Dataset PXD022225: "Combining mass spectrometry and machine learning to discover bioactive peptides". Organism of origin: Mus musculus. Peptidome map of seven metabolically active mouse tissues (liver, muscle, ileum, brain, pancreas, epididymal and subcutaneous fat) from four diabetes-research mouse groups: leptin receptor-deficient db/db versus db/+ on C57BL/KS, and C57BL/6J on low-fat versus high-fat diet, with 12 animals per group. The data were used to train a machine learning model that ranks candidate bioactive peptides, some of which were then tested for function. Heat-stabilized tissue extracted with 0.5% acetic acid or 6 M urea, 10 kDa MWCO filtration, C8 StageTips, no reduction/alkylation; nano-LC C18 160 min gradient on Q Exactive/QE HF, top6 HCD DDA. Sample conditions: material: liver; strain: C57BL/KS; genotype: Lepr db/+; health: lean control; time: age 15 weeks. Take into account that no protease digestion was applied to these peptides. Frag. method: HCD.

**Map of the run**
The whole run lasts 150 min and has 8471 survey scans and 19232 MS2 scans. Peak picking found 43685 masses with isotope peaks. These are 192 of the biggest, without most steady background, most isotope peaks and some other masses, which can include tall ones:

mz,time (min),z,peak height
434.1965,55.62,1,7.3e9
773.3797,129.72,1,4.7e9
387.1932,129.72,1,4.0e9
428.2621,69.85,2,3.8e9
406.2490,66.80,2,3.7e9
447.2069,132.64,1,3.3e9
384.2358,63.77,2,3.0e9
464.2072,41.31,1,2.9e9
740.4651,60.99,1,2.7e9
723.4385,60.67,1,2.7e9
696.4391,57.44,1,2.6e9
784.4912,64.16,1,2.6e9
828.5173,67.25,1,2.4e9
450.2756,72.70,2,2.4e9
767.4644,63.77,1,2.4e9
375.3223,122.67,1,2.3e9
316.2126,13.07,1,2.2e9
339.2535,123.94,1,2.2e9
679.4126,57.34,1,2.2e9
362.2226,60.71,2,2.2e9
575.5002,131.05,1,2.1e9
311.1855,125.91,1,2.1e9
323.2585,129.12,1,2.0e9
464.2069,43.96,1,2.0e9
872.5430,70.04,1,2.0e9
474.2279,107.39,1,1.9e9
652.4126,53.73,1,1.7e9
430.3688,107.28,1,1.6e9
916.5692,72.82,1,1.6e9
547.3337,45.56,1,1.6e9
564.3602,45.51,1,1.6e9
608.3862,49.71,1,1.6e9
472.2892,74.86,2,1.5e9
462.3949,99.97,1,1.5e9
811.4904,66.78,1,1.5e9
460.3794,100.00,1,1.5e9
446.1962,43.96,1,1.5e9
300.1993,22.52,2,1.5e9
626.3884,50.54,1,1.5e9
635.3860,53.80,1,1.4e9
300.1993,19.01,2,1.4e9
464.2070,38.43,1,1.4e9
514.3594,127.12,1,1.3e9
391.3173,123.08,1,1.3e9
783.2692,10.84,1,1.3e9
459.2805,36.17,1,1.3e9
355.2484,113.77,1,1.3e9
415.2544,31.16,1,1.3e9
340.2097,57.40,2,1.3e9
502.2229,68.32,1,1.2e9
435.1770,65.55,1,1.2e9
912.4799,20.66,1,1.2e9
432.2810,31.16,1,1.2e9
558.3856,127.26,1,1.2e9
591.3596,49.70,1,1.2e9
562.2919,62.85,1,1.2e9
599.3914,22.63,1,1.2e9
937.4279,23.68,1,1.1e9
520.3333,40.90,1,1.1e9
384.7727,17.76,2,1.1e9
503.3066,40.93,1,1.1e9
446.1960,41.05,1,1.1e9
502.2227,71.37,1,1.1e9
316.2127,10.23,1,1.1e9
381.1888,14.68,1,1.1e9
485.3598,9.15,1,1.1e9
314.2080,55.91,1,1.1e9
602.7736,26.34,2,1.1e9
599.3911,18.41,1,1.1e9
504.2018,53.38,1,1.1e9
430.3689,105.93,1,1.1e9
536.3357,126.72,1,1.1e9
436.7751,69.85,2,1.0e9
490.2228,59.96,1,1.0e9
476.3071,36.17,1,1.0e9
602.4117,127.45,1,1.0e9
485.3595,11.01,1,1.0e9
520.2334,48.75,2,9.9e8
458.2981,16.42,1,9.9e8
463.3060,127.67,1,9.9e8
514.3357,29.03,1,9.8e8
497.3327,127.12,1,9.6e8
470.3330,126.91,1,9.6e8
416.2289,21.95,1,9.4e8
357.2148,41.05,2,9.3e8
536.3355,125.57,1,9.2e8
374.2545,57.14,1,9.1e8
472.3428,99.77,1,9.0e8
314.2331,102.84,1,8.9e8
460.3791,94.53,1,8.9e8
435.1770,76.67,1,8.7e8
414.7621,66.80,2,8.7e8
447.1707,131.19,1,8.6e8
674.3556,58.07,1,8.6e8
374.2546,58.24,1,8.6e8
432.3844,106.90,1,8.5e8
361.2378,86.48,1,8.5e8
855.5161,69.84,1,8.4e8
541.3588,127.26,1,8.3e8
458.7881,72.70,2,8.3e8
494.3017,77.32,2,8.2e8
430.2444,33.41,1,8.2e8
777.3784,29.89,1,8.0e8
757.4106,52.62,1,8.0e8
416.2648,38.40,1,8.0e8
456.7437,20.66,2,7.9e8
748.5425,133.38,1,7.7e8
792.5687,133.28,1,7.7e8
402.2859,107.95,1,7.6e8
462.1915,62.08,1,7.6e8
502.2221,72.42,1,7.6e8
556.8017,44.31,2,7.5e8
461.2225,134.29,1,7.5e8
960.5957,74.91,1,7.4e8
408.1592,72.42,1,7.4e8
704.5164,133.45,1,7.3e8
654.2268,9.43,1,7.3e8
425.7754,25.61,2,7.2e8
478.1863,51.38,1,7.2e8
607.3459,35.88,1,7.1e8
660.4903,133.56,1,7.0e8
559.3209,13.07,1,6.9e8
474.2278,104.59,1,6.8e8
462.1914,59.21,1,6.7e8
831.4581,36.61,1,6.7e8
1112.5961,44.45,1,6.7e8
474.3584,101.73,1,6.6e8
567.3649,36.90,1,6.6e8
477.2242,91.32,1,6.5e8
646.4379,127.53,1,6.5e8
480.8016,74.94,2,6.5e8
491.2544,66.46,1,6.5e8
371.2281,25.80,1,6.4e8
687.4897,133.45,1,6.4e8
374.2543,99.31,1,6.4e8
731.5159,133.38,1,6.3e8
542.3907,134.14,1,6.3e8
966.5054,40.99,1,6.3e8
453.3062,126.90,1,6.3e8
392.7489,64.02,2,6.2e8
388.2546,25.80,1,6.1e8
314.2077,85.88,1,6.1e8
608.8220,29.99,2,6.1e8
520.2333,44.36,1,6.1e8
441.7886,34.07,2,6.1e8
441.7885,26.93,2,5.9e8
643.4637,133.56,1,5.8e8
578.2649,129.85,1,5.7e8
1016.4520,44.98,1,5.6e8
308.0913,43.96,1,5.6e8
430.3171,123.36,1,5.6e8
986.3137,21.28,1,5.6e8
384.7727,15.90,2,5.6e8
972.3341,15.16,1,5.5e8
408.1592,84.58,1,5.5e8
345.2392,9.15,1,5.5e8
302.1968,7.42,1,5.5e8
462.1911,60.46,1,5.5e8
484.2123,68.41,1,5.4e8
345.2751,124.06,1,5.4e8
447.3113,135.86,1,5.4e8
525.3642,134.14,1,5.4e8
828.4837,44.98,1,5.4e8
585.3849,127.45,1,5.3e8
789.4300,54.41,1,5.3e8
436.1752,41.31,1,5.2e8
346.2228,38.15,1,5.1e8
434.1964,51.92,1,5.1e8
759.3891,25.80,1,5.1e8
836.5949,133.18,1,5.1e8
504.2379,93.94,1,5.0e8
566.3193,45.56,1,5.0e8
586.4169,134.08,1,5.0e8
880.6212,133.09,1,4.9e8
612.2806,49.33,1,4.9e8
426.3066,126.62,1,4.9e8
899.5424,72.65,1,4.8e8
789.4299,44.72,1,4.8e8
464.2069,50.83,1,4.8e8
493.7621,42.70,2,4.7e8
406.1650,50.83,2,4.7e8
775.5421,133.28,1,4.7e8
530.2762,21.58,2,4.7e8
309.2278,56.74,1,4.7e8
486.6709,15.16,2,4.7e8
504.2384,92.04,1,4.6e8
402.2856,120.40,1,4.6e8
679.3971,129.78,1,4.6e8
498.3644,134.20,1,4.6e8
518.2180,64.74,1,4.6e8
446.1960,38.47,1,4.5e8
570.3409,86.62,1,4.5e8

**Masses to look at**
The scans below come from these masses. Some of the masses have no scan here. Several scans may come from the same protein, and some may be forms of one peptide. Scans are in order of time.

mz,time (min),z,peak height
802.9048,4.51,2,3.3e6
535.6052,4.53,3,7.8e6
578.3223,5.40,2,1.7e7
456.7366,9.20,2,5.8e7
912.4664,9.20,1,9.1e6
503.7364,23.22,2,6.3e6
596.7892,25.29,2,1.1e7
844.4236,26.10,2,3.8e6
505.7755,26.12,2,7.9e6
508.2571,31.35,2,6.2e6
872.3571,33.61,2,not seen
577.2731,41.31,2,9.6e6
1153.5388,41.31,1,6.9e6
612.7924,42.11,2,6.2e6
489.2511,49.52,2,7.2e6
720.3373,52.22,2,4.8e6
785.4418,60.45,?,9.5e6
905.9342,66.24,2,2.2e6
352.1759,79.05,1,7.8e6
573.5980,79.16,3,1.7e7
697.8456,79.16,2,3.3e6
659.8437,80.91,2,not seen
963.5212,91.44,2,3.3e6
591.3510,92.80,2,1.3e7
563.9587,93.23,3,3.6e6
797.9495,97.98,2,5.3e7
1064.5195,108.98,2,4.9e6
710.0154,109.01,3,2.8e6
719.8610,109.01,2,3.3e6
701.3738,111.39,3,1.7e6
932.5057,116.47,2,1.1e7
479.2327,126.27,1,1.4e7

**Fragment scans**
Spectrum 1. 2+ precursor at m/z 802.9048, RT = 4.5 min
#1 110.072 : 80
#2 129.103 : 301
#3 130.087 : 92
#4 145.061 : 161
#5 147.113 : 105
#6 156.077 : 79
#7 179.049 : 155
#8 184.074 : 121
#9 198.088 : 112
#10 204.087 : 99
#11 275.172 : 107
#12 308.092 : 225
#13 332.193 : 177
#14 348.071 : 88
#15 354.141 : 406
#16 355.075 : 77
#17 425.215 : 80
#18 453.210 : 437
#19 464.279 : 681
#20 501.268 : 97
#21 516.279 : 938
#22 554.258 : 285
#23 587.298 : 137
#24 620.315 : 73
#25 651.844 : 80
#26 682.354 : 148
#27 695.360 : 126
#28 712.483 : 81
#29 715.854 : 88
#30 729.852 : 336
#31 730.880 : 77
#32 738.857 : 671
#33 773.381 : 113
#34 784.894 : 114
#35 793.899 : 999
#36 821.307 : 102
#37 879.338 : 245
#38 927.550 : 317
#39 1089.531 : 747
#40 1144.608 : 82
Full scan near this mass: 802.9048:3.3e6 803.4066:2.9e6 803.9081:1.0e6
Ion assignments: y1-H2O+ = 129.103, y1-NH3+ = 130.087, b2+ = 145.061, y1+ = 147.113, b3-H2O+ = 198.088, y3+ = 275.172, y4+ = 332.193, y6+ = 516.279, y14++ = 651.844, y15++ = 695.360, b17++ = 729.852, y16++ = 730.880, y9+ = 773.381, p-H2O++ = 793.899, b12+ = 1089.531, y12+ = 1144.608
Top candidate: GSASSASKRGAEPSGGAK, 99%
Source protein: Trimeric intracellular cation channel type B (Tmem38b, Q9DAV9)

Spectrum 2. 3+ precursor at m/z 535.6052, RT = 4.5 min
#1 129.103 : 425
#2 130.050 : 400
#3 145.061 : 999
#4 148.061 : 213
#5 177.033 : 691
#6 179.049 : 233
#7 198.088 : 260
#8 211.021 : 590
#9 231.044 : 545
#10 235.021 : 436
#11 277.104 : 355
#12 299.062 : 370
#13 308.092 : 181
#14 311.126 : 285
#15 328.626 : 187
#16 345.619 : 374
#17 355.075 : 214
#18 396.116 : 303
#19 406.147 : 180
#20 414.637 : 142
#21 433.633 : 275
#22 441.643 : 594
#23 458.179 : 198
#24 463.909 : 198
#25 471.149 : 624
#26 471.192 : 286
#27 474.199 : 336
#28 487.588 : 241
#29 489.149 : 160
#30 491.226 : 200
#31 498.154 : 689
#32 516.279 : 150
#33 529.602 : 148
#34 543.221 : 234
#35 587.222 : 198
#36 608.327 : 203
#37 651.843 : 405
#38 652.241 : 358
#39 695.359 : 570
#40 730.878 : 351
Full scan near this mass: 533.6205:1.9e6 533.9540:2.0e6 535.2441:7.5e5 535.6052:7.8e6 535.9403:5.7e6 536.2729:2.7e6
The same neutral mass as scan 1, in a different charge state and at about the same time. Shared peaks include that scan's b2+, y6+, y14++, y15++ and y16++.
Ion assignments: y1-H2O+ = 129.103, b2+ = 145.061, b3-H2O+ = 198.088, y15+++ = 463.909, y16+++ = 487.588, y6+ = 516.279, p-H2O+++ = 529.602, y13++ = 608.327, y14++ = 651.843, y15++ = 695.359, y16++ = 730.878
Top candidate: GSASSASKRGAEPSGGAK, 90%
Source protein: Trimeric intracellular cation channel type B (Tmem38b, Q9DAV9)

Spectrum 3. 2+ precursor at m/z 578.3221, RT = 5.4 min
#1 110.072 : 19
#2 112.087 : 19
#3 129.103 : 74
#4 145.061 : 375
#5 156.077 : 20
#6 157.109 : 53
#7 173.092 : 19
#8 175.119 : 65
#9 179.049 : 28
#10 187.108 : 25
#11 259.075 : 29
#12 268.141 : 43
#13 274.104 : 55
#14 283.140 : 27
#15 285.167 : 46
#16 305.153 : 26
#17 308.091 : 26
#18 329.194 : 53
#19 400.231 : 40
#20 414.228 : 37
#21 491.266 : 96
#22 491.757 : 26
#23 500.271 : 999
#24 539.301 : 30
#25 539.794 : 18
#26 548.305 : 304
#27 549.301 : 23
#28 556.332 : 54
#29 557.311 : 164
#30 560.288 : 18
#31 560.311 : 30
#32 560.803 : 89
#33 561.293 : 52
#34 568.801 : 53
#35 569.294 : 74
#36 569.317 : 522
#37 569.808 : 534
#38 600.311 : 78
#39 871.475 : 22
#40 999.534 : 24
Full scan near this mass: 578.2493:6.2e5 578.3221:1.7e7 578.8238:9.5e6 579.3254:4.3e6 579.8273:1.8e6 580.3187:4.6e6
Ion assignments: imm R-NH3 = 112.087, y1-H2O+ = 157.109, y1+ = 175.119, b2-NH3+ = 268.141, b2+ = 285.167, y3+ = 329.194, b7++ = 414.228, b9++ = 491.266, y5-NH3+ = 539.301, y5+ = 556.332, p-H2O++ = 569.317, p-NH3++ = 569.808, b5+ = 600.311, y8+ = 871.475
Top candidate: QRVSEARPGR, 90%
Source protein: TraB domain-containing protein (Trabd, Q99JY4)

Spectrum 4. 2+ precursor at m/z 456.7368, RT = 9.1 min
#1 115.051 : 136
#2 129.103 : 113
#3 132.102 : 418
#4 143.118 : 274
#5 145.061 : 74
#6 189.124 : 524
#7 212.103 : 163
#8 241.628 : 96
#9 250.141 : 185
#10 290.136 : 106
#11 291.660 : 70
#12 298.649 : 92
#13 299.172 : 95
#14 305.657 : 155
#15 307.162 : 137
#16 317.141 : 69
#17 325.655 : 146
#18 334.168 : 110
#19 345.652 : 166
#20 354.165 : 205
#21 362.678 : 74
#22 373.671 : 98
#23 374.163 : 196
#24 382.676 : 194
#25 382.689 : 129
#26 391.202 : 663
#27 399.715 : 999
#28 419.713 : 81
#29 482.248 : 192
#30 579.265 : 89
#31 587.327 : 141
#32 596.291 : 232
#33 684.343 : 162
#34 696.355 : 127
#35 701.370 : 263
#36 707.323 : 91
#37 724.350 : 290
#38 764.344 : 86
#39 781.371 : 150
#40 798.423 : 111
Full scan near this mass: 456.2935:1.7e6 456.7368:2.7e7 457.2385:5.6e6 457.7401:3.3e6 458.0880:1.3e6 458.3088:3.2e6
Ion assignments: b2+ = 115.051, y1+ = 132.102, y2+ = 189.124, b3+ = 212.103, b5++ = 241.628, b6-NH3++ = 290.136, b6++ = 298.649, y3-H2O+ = 299.172, b7-NH3++ = 354.165, b7++ = 362.678, b8-NH3++ = 382.676, y7-NH3++ = 391.202, y7++ = 399.715, y8-NH3++ = 419.713, b5+ = 482.248, b6-NH3+ = 579.265, y5+ = 587.327, b6+ = 596.291, y6-NH3+ = 684.343, a7+ = 696.355, y6+ = 701.370, b7-NH3+ = 707.323, b7+ = 724.350, b8-NH3+ = 764.344, b8+ = 781.371, y7+ = 798.423
Top candidate: GGPNRNQGL, 99%
Source protein: Ribosome quality control complex subunit TCF25 (Tcf25, Q8R3L2)

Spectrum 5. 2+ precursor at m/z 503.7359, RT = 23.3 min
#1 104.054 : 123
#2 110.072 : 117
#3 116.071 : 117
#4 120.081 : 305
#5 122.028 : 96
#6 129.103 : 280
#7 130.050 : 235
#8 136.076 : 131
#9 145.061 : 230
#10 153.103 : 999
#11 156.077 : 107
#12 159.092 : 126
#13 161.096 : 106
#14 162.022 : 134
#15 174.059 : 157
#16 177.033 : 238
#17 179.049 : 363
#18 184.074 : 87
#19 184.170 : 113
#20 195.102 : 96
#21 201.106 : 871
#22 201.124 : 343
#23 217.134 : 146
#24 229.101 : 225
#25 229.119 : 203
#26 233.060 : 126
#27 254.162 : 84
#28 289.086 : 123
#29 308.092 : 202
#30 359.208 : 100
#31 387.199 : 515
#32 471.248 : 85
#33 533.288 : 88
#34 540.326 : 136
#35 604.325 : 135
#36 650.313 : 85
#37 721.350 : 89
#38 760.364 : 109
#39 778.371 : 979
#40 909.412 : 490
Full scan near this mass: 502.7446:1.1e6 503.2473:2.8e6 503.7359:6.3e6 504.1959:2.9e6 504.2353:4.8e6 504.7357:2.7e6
Ion assignments: imm M = 104.054, y1-NH3+ = 130.050, a2+ = 201.106, b2+ = 229.101, y4+ = 533.288, y6+ = 721.350, y7+ = 778.371, y8+ = 909.412
Top candidate: PMGGMMVRQ, 99%
Source protein: Proteasome subunit beta type-6 (Psmb6, Q60692)

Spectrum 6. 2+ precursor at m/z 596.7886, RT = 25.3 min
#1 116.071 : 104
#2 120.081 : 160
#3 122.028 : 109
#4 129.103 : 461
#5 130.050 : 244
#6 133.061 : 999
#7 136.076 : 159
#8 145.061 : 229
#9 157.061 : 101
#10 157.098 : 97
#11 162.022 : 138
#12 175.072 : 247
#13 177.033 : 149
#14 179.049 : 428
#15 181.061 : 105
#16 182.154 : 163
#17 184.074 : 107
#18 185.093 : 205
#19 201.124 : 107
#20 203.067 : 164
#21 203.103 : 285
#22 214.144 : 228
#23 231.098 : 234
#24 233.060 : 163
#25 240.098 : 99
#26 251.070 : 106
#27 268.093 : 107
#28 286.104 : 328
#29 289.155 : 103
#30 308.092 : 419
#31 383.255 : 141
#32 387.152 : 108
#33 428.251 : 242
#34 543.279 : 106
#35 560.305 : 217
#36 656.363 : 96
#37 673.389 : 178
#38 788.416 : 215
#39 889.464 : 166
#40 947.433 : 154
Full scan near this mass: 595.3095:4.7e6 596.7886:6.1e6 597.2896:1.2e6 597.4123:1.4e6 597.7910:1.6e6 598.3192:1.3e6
Ion assignments: y1+ = 133.061, a2+ = 175.072, b2+ = 203.067, b3-H2O+ = 286.104, b4-H2O+ = 387.152, int DIKA = 428.251, y5-NH3+ = 543.279, y5+ = 560.305, y6-NH3+ = 656.363, y6+ = 673.389, y7+ = 788.416, y8+ = 889.464, b9+ = 947.433
Top candidate: DSTTDIKADIN, 99%
Source protein: Lysosome-associated membrane glycoprotein 1 (Lamp1, P11438)

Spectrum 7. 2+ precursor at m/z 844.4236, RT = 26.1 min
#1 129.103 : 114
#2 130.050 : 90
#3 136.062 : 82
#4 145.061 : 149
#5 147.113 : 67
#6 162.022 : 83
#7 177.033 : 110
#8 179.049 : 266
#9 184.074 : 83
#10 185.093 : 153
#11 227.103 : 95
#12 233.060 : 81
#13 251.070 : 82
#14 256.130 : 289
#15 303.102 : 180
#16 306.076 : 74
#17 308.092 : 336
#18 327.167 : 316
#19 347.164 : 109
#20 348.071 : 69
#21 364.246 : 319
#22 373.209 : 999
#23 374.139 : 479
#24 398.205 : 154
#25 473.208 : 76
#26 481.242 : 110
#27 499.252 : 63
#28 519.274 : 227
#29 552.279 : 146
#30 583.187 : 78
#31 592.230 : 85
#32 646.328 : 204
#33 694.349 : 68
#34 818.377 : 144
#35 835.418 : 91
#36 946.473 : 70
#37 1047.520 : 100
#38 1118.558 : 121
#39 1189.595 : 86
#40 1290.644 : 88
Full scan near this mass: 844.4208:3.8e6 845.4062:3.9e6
Ion assignments: no ion series assigned
Top candidate: unknown

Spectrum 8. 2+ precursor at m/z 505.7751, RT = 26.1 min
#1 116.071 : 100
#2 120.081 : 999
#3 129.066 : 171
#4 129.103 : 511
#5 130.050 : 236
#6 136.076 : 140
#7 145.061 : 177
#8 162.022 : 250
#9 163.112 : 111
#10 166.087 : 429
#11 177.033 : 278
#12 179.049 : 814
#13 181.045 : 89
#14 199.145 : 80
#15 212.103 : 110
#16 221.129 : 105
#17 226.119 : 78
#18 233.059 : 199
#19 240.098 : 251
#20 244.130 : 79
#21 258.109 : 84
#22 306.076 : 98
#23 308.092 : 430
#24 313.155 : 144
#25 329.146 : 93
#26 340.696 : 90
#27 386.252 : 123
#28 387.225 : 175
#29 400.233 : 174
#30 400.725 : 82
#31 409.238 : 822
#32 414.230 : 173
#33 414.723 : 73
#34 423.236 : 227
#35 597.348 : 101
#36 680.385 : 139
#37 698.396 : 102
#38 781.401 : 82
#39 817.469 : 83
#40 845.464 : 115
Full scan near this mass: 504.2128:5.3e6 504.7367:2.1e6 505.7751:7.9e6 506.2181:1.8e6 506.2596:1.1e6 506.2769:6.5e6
Ion assignments: no ion series assigned
Top candidate: unidentified

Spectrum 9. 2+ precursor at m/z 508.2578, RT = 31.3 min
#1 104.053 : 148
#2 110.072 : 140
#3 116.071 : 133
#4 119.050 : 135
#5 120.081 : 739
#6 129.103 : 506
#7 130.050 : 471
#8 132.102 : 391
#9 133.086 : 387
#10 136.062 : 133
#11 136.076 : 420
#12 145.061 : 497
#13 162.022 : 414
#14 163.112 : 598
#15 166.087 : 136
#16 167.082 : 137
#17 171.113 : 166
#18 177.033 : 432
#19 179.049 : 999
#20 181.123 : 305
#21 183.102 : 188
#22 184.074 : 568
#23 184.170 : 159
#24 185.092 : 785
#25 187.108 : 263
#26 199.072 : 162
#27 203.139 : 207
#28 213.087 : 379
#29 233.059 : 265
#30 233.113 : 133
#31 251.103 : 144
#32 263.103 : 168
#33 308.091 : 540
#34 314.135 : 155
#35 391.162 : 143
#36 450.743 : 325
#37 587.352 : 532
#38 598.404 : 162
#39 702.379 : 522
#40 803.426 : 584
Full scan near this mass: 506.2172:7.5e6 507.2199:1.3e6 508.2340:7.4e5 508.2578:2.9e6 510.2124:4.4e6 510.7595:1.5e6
Ion assignments: y1+ = 132.102, a2+ = 185.092, y2+ = 203.139, b2+ = 213.087, b3+ = 314.135, y8++ = 450.743, y5+ = 587.352, y6+ = 702.379, y7+ = 803.426
Top candidate: DPTDERVAL, 99%
Source protein: Kynureninase (Kynu, Q9CXF0)

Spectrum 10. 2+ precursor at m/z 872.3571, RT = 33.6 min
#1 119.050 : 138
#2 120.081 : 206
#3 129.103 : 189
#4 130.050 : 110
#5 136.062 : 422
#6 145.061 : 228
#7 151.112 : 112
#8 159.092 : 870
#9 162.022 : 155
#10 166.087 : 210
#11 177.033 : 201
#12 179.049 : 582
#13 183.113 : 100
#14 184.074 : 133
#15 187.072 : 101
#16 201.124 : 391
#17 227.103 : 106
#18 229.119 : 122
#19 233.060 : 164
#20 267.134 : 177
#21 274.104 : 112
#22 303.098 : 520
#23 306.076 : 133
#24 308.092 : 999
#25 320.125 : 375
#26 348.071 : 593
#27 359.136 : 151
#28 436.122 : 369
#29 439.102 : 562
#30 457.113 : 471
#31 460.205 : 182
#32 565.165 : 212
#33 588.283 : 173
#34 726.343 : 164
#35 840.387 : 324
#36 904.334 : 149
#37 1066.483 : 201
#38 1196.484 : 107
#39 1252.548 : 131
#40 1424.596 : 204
Ion assignments: imm W = 159.092, a2+ = 201.124, b2+ = 229.119, y2+ = 320.125, int GDW = 359.136, b6+ = 726.343, b7+ = 840.387, y8+ = 904.334, b9+ = 1066.483, b11+ = 1252.548, b13+ = 1424.596
Top candidate: EVPREDNPEGEGDWD, 90%
Source protein: Ribosome quality control complex subunit TCF25 (Tcf25, Q8R3L2)

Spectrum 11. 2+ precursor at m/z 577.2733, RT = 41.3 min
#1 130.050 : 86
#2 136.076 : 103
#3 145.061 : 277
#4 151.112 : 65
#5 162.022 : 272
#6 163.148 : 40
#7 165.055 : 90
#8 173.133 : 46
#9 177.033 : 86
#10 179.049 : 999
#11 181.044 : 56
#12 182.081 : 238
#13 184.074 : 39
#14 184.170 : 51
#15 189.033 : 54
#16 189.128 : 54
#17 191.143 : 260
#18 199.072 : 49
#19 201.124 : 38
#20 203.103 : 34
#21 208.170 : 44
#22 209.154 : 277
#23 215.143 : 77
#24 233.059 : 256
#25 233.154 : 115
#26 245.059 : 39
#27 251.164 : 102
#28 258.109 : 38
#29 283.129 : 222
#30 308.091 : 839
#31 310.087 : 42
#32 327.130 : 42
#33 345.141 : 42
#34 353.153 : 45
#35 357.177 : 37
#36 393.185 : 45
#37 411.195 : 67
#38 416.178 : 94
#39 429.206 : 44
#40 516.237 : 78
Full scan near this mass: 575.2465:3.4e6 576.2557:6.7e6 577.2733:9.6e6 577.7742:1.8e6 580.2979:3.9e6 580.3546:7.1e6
Ion assignments: imm Y = 136.076, y1+ = 182.081, b2-H2O+ = 199.072, y2+ = 283.129, b3-H2O+ = 327.130, b3+ = 345.141, b4+ = 416.178
Top candidate: DTQAVADAVTY, 90%
Source protein: Proteasome subunit beta type-6 (Psmb6, Q60692)

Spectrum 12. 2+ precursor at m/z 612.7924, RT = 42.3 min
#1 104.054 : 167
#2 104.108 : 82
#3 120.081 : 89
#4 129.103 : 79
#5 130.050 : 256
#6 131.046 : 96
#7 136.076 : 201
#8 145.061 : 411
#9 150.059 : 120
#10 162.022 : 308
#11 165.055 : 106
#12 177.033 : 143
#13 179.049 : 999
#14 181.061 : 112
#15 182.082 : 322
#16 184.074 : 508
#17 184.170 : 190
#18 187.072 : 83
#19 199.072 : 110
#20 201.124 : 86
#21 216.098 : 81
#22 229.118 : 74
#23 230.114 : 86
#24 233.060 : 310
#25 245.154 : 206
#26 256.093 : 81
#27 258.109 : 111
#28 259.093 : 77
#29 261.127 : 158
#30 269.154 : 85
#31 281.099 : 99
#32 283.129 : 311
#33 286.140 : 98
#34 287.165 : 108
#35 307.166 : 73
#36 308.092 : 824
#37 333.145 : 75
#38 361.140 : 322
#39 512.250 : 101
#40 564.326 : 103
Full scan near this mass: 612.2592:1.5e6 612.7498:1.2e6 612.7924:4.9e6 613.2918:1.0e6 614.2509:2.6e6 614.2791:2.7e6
Ion assignments: imm Y = 136.076, y1+ = 182.082, b2+ = 187.072, y2+ = 283.129
Top candidate: ADTQAVADAVTY, 90%
Source protein: Proteasome subunit beta type-6 (Psmb6, Q60692)

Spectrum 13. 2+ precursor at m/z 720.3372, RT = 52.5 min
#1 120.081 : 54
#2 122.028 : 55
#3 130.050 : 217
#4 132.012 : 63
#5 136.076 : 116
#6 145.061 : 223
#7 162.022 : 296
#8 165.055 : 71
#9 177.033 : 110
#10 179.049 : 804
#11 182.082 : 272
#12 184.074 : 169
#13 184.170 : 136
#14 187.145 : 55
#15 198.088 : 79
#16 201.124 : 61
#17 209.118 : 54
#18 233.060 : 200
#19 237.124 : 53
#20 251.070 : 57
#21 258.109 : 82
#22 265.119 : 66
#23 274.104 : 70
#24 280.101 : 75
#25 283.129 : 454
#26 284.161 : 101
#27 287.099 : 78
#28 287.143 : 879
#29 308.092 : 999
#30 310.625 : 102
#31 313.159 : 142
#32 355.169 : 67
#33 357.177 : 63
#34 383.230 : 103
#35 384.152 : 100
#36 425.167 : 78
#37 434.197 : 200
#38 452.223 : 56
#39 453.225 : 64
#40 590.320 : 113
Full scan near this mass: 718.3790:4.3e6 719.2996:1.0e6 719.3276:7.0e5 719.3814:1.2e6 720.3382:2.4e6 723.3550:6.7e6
Ion assignments: imm Y = 136.076, b2+ = 145.061, y1+ = 182.082, b3-H2O+ = 198.088, y2-H2O+ = 265.119, y2+ = 283.129, b5-H2O+ = 384.152
Top candidate: GSAADTQAVADAVTY, 60%; alternatively something unlisted, 40%
Source protein: Proteasome subunit beta type-6 (Psmb6, Q60692), if the peptide is right

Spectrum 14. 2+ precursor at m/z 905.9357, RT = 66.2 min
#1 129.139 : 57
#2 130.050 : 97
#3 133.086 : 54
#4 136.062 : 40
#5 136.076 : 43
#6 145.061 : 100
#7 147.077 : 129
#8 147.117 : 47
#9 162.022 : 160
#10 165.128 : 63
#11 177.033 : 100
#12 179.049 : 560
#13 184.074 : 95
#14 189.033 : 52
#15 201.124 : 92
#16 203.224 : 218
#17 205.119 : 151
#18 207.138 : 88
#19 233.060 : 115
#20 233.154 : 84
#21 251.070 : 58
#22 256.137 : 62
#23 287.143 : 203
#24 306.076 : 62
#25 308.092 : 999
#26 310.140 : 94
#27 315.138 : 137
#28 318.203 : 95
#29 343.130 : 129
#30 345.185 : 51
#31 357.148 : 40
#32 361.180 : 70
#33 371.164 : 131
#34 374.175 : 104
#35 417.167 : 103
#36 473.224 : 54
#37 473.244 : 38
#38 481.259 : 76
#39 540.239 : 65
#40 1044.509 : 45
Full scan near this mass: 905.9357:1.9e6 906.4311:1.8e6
Ion assignments: y1-NH3+ = 130.050, imm Y = 136.076, y1+ = 147.077, y2+ = 310.140, b4-NH3+ = 371.164, b10++ = 473.224, b11+ = 1044.509
Top candidate: RSGSAADTQAVADAVTYQ, 60%; alternatively something unlisted, 40%
Source protein: Proteasome subunit beta type-6 (Psmb6, Q60692), if the peptide is right

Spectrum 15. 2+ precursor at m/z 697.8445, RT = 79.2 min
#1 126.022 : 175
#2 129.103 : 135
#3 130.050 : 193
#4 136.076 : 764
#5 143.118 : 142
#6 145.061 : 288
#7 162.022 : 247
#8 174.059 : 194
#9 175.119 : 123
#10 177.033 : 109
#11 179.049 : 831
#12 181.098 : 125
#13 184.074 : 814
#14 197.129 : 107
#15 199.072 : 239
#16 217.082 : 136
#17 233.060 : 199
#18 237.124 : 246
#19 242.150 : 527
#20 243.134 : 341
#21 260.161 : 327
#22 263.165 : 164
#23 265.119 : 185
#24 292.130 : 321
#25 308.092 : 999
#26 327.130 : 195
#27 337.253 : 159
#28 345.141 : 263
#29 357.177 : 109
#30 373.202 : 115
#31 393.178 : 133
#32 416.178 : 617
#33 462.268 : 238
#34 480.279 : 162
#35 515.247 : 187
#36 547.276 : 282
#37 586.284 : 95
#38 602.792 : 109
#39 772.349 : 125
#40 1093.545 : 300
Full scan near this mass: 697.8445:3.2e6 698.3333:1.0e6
Ion assignments: imm Y = 136.076, b2-H2O+ = 199.072, b2+ = 217.082, y2-H2O+ = 242.150, y2-NH3+ = 243.134, y2+ = 260.161, b3-H2O+ = 327.130, b3+ = 345.141, int AVAD = 357.177, int TYQ = 393.178, b4+ = 416.178, b5+ = 515.247, b6+ = 586.284, b8+ = 772.349
Top candidate: DTQAVADAVTYQL, 99%
Source protein: Proteasome subunit beta type-6 (Psmb6, Q60692)

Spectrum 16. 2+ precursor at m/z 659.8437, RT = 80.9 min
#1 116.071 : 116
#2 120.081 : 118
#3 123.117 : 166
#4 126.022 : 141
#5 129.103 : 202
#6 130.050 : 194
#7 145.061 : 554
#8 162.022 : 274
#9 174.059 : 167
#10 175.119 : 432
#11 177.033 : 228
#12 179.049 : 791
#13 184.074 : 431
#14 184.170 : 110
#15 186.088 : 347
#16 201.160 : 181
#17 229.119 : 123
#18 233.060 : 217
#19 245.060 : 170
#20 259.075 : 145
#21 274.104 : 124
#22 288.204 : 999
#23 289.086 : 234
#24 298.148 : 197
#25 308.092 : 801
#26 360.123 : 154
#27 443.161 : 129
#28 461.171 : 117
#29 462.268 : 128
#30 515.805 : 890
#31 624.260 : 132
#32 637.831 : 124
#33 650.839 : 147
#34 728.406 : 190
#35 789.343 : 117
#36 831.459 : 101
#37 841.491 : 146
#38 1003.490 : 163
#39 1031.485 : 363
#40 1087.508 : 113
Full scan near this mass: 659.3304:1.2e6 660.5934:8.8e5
Ion assignments: b1+ = 174.059, y1+ = 175.119, y2+ = 288.204, b2+ = 289.086, b3+ = 360.123, b4-H2O+ = 443.161, b4+ = 461.171, y9++ = 515.805, p-H2O++ = 650.839, y6-NH3+ = 728.406, y7-NH3+ = 841.491, a9+ = 1003.490, b9+ = 1031.485
Top candidate: (ac)-MDATLTAREIR, 99%
Source protein: Alanine--tRNA ligase, cytoplasmic (Aars1, Q8BGQ7)

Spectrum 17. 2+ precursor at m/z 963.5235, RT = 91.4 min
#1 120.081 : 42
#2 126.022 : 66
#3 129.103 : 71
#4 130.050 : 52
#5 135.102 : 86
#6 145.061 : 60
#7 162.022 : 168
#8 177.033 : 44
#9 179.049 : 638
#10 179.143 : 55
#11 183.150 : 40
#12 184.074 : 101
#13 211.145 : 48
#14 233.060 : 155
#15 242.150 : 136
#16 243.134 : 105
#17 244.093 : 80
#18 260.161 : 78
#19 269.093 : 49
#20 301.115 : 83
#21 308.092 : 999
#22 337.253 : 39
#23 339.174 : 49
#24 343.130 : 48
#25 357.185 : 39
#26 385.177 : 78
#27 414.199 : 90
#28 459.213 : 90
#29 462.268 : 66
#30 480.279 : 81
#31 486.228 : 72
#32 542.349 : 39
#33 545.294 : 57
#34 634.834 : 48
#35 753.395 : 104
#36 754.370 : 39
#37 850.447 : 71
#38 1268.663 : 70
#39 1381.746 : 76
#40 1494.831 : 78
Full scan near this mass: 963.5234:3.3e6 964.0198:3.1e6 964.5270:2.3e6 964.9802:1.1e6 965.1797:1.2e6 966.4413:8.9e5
Ion assignments: y2-H2O+ = 242.150, y2-NH3+ = 243.134, y2+ = 260.161, y4-H2O+ = 414.199, y5+ = 545.294, b12++ = 634.834, b12+ = 1268.663, b13+ = 1381.746, b14+ = 1494.831
Top candidate: AAIQESGVERQVLLGDQI, 60%; alternatively something unlisted, 40%
Source protein: Proteasome subunit beta type-6 (Psmb6, Q60692), if the peptide is right

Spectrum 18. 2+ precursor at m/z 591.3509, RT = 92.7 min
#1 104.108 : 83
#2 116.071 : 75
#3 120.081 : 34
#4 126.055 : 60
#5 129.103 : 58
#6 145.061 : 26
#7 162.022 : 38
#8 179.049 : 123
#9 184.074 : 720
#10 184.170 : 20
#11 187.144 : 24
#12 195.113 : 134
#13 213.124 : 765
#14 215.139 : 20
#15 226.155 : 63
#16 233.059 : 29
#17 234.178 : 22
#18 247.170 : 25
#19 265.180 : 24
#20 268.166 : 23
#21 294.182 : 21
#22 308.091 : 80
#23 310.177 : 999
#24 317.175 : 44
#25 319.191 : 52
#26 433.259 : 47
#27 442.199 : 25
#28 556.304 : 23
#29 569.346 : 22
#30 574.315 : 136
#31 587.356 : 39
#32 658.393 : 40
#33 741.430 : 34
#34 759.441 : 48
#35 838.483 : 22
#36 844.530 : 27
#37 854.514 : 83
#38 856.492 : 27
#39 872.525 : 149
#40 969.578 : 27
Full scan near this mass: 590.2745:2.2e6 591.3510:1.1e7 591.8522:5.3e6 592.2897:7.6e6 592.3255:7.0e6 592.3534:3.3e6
Ion assignments: y1+ = 116.071, imm F = 120.081, int TI-CO = 187.144, y2-H2O+ = 195.113, y2+ = 213.124, int TI = 215.139, b2+ = 226.155, b5++ = 294.182, y3+ = 310.177, b5-H2O+ = 569.346, b5+ = 587.356, b6+ = 658.393, b7-H2O+ = 741.430, b7+ = 759.441, a8+ = 844.530, b8-H2O+ = 854.514, b8+ = 872.525, b9+ = 969.578
Top candidate: PKFTIATLPPP, 99%
Source protein: Proteasome subunit beta type-6 (Psmb6, Q60692)

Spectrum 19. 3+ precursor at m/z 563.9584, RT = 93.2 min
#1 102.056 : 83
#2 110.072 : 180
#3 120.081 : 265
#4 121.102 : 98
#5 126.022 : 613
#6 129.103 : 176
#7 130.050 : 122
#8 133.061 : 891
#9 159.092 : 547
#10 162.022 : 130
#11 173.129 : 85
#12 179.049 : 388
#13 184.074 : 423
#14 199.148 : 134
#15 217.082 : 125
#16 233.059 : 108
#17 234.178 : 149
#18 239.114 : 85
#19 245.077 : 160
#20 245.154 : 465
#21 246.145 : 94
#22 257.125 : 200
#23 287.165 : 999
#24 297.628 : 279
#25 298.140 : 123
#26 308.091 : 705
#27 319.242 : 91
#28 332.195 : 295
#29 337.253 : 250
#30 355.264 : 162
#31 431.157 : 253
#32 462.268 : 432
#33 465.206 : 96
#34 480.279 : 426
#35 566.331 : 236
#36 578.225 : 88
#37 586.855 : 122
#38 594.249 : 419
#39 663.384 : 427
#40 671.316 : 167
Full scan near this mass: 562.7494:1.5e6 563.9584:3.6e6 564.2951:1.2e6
Ion assignments: y1-H2O+ = 102.056, imm H = 110.072, imm F = 120.081, y2-H2O+ = 239.114, y2+ = 257.125, y6++ = 332.195, y5+ = 566.331, y6+ = 663.384, b6+ = 671.316
Top candidate: GFHSIELNEPPLVHT, 90%
Source protein: Proteasome subunit beta type-6 (Psmb6, Q60692)

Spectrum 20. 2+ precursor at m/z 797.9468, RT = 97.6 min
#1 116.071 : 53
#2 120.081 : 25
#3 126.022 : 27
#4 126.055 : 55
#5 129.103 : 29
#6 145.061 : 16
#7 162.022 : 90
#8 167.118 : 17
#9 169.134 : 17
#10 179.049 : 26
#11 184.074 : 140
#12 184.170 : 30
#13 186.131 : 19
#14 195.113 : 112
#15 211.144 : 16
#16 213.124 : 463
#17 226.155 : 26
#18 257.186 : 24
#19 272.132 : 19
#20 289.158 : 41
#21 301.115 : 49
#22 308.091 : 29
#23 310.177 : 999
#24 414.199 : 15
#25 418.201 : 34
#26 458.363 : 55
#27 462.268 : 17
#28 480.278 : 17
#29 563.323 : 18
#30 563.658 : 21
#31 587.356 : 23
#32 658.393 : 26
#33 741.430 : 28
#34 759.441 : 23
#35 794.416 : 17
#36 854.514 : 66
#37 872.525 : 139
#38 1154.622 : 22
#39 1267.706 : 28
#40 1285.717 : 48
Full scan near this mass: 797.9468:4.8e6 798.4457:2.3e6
Relative to scan 18, this peptide measures about 413.19 Da heavier. Shared peaks include that scan's y1+, y2+ and y3+. Moved by the same mass: scan 18's b8+ to 1285.717 (b12+ here).
Ion assignments: y1+ = 116.071, imm F = 120.081, a2+ = 145.061, y2-H2O+ = 195.113, int IP = 211.144, y2+ = 213.124, int PK = 226.155, b3+ = 301.115, y3+ = 310.177, b4+ = 414.199, int PKFTI = 587.356, int PKFTIA = 658.393, b11-H2O+ = 1154.622, b12-H2O+ = 1267.706, b12+ = 1285.717
Top candidate: GDQIPKFTIATLPPP, 90%
Source protein: Proteasome subunit beta type-6 (Psmb6, Q60692)

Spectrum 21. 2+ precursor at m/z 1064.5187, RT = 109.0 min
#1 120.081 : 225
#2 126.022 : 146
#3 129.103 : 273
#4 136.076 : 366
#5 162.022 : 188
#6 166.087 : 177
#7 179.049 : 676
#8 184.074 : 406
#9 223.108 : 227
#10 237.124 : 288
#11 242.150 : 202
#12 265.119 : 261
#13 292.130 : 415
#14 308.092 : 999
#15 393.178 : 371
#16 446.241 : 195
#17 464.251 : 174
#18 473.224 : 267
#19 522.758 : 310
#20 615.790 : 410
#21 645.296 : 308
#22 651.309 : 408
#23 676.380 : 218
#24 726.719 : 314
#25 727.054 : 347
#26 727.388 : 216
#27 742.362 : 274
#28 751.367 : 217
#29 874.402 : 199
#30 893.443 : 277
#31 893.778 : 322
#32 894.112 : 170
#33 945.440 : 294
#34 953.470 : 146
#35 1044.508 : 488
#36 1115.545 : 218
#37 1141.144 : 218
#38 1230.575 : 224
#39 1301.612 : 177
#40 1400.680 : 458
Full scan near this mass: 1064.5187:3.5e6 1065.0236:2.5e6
Ion assignments: imm F = 120.081, imm Y = 136.076, y1+ = 166.087, y2+ = 223.108, int TY-CO = 237.124, int QL = 242.150, int TY = 265.119, int YQ = 292.130, int TYQ = 393.178, y4-H2O+ = 446.241, y4+ = 464.251, b10++ = 473.224, b11++ = 522.758, b13++ = 615.790, b7+ = 645.296, b14++ = 651.309, b16-H2O++ = 742.362, b16++ = 751.367, b9+ = 874.402, b10+ = 945.440, b19++ = 953.470, b11+ = 1044.508, b12+ = 1115.545, b13+ = 1230.575, b14+ = 1301.612, b15+ = 1400.680
Top candidate: RSGSAADTQAVADAVTYQLGF, 99%
Source protein: Proteasome subunit beta type-6 (Psmb6, Q60692)

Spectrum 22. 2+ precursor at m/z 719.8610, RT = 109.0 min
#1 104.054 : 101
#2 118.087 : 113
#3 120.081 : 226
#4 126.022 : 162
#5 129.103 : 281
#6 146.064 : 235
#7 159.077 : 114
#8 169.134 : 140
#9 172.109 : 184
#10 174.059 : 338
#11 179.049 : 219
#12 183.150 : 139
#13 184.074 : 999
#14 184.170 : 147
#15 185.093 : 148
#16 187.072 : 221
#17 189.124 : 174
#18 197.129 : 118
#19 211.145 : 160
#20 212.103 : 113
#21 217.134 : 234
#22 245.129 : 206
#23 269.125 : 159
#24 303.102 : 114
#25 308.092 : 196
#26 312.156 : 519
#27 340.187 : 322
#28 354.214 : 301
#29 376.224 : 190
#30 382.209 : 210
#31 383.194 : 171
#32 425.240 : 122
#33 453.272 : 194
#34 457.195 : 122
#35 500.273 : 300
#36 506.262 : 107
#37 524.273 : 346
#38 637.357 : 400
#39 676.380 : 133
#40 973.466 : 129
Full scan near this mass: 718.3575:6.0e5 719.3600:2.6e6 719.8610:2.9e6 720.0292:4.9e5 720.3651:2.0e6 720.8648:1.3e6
Ion assignments: imm M = 104.054, y1+ = 118.087, a1+ = 146.064, b1+ = 174.059, y2+ = 189.124, b2+ = 303.102, y5+ = 500.273
Top candidate: (ac)-MEPSPLELPVDAV, 90%
Source protein: Kynureninase (Kynu, Q9CXF0)

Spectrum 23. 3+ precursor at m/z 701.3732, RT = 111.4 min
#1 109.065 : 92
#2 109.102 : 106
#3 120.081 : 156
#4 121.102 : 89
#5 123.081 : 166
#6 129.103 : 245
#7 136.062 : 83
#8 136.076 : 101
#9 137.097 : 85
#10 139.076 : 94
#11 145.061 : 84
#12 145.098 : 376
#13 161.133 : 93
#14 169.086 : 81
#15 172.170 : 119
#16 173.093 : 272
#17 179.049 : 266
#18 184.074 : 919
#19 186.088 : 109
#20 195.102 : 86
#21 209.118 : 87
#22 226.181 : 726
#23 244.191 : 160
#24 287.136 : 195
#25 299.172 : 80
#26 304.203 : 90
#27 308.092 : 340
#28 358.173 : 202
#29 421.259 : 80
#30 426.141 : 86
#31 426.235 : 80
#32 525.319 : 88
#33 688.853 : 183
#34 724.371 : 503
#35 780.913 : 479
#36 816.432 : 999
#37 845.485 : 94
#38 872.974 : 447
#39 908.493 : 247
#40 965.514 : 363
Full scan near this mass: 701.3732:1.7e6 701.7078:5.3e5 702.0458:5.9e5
Ion assignments: int GS = 145.061, a2+ = 145.098, b2+ = 173.093, int AN = 186.088, b3+ = 287.136, int NAL = 299.172, b4+ = 358.173, y13++ = 688.853, y14++ = 724.371, y15++ = 780.913, y16++ = 816.432, y9+ = 845.485, y17++ = 872.974, y18++ = 908.493, y19++ = 965.514
Top candidate: TANALALAMERDGSSGGVIRL, 90%
Source protein: Proteasome subunit beta type-6 (Psmb6, Q60692)

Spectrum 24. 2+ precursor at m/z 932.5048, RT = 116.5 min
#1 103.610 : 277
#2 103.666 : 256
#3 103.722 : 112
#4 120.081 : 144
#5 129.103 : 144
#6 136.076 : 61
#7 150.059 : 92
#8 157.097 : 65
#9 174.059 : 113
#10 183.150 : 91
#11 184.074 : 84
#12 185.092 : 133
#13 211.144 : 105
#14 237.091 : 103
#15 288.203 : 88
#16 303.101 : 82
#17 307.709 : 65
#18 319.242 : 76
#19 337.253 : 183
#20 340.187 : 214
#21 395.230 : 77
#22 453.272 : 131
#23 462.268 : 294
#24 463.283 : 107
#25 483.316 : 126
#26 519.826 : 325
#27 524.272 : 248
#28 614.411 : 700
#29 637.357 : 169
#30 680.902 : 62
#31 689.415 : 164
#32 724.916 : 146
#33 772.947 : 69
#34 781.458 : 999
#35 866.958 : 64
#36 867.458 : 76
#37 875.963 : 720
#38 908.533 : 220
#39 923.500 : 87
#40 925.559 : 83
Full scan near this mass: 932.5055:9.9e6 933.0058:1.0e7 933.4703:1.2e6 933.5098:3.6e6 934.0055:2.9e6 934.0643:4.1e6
Compared with scan 22, this peptide measures about 425.29 Da heavier. The peaks in common include that scan's b1+ and b2+. Shifted by that mass: scan 22's y2+ to 614.411 (y5+ here), y5+ to 925.559 (y8+ here).
Ion assignments: int PS-CO = 157.097, b1+ = 174.059, int PL-CO = 183.150, int PS = 185.092, int PL = 211.144, y2+ = 288.203, b2+ = 303.101, int PLE = 340.187, int PSPL = 395.230, int PLEL = 453.272, y8++ = 463.283, int AVRR = 483.316, y9++ = 519.826, int PSPLE = 524.272, y5+ = 614.411, int PSPLEL = 637.357, y12-NH3++ = 680.902, y12++ = 689.415, y14-NH3++ = 772.947, y14++ = 781.458, b15++ = 866.958, b15++ iso1 = 867.458, y8-NH3+ = 908.533, p-H2O++ = 923.500, y8+ = 925.559
Top candidate: (ac)-MEPSPLELPVDAVRRI, 99%
Source protein: Kynureninase (Kynu, Q9CXF0)

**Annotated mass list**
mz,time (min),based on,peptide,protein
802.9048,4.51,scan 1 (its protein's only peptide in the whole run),GSASSASKRGAEPSGGAK,Tmem38b (rests on one peptide)
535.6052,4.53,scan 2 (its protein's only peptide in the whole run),GSASSASKRGAEPSGGAK,Tmem38b (rests on one peptide)
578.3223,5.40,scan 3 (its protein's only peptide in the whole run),QRVSEARPGR,Trabd (rests on one peptide)
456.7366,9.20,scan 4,GGPNRNQGL,Tcf25
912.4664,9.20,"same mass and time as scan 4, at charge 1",GGPNRNQGL,Tcf25
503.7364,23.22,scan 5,PMGGMMVRQ,Psmb6
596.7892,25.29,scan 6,DSTTDIKADIN,Lamp1
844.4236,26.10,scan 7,unknown,-
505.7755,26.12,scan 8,unknown,-
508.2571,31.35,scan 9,DPTDERVAL,Kynu
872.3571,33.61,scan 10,EVPREDNPEGEGDWD,Tcf25
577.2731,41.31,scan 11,DTQAVADAVTY,Psmb6
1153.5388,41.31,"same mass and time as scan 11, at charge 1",DTQAVADAVTY,Psmb6
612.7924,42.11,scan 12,ADTQAVADAVTY,Psmb6
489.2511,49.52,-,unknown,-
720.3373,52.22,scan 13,GSAADTQAVADAVTY (uncertain),"Psmb6, if the peptide is right"
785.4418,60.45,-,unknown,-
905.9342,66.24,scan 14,RSGSAADTQAVADAVTYQ (uncertain),"Psmb6, if the peptide is right"
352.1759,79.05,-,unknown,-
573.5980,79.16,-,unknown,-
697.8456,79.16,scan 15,DTQAVADAVTYQL,Psmb6
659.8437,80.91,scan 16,(ac)-MDATLTAREIR,Aars1
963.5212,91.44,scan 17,AAIQESGVERQVLLGDQI (uncertain),"Psmb6, if the peptide is right"
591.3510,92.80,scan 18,PKFTIATLPPP,Psmb6
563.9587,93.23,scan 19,GFHSIELNEPPLVHT,Psmb6
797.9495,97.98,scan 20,GDQIPKFTIATLPPP,Psmb6
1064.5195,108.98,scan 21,RSGSAADTQAVADAVTYQLGF,Psmb6
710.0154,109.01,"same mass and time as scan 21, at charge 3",RSGSAADTQAVADAVTYQLGF,Psmb6
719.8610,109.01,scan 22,(ac)-MEPSPLELPVDAV,Kynu
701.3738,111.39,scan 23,TANALALAMERDGSSGGVIRL,Psmb6
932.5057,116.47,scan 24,(ac)-MEPSPLELPVDAVRRI,Kynu
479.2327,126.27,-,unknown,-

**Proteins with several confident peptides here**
- Scans 4 and 10: 2 peptides of Ribosome quality control complex subunit TCF25 (Tcf25, Q8R3L2). These scans cover residues 634-642 and 662-676 of its 676 residues.
- Scans 5, 11, 12, 15, 18, 19, 20, 21 and 23: 9 peptides of Proteasome subunit beta type-6 (Psmb6, Q60692). These scans cover residues 78-111, 148-156, 189-209 and 224-238 of its 238 residues. Scans 13, 14 and 17 may belong here too.
- Scans 9, 22 and 24: 3 peptides of Kynureninase (Kynu, Q9CXF0). These scans cover residues 1-16 and 23-31 of its 464 residues.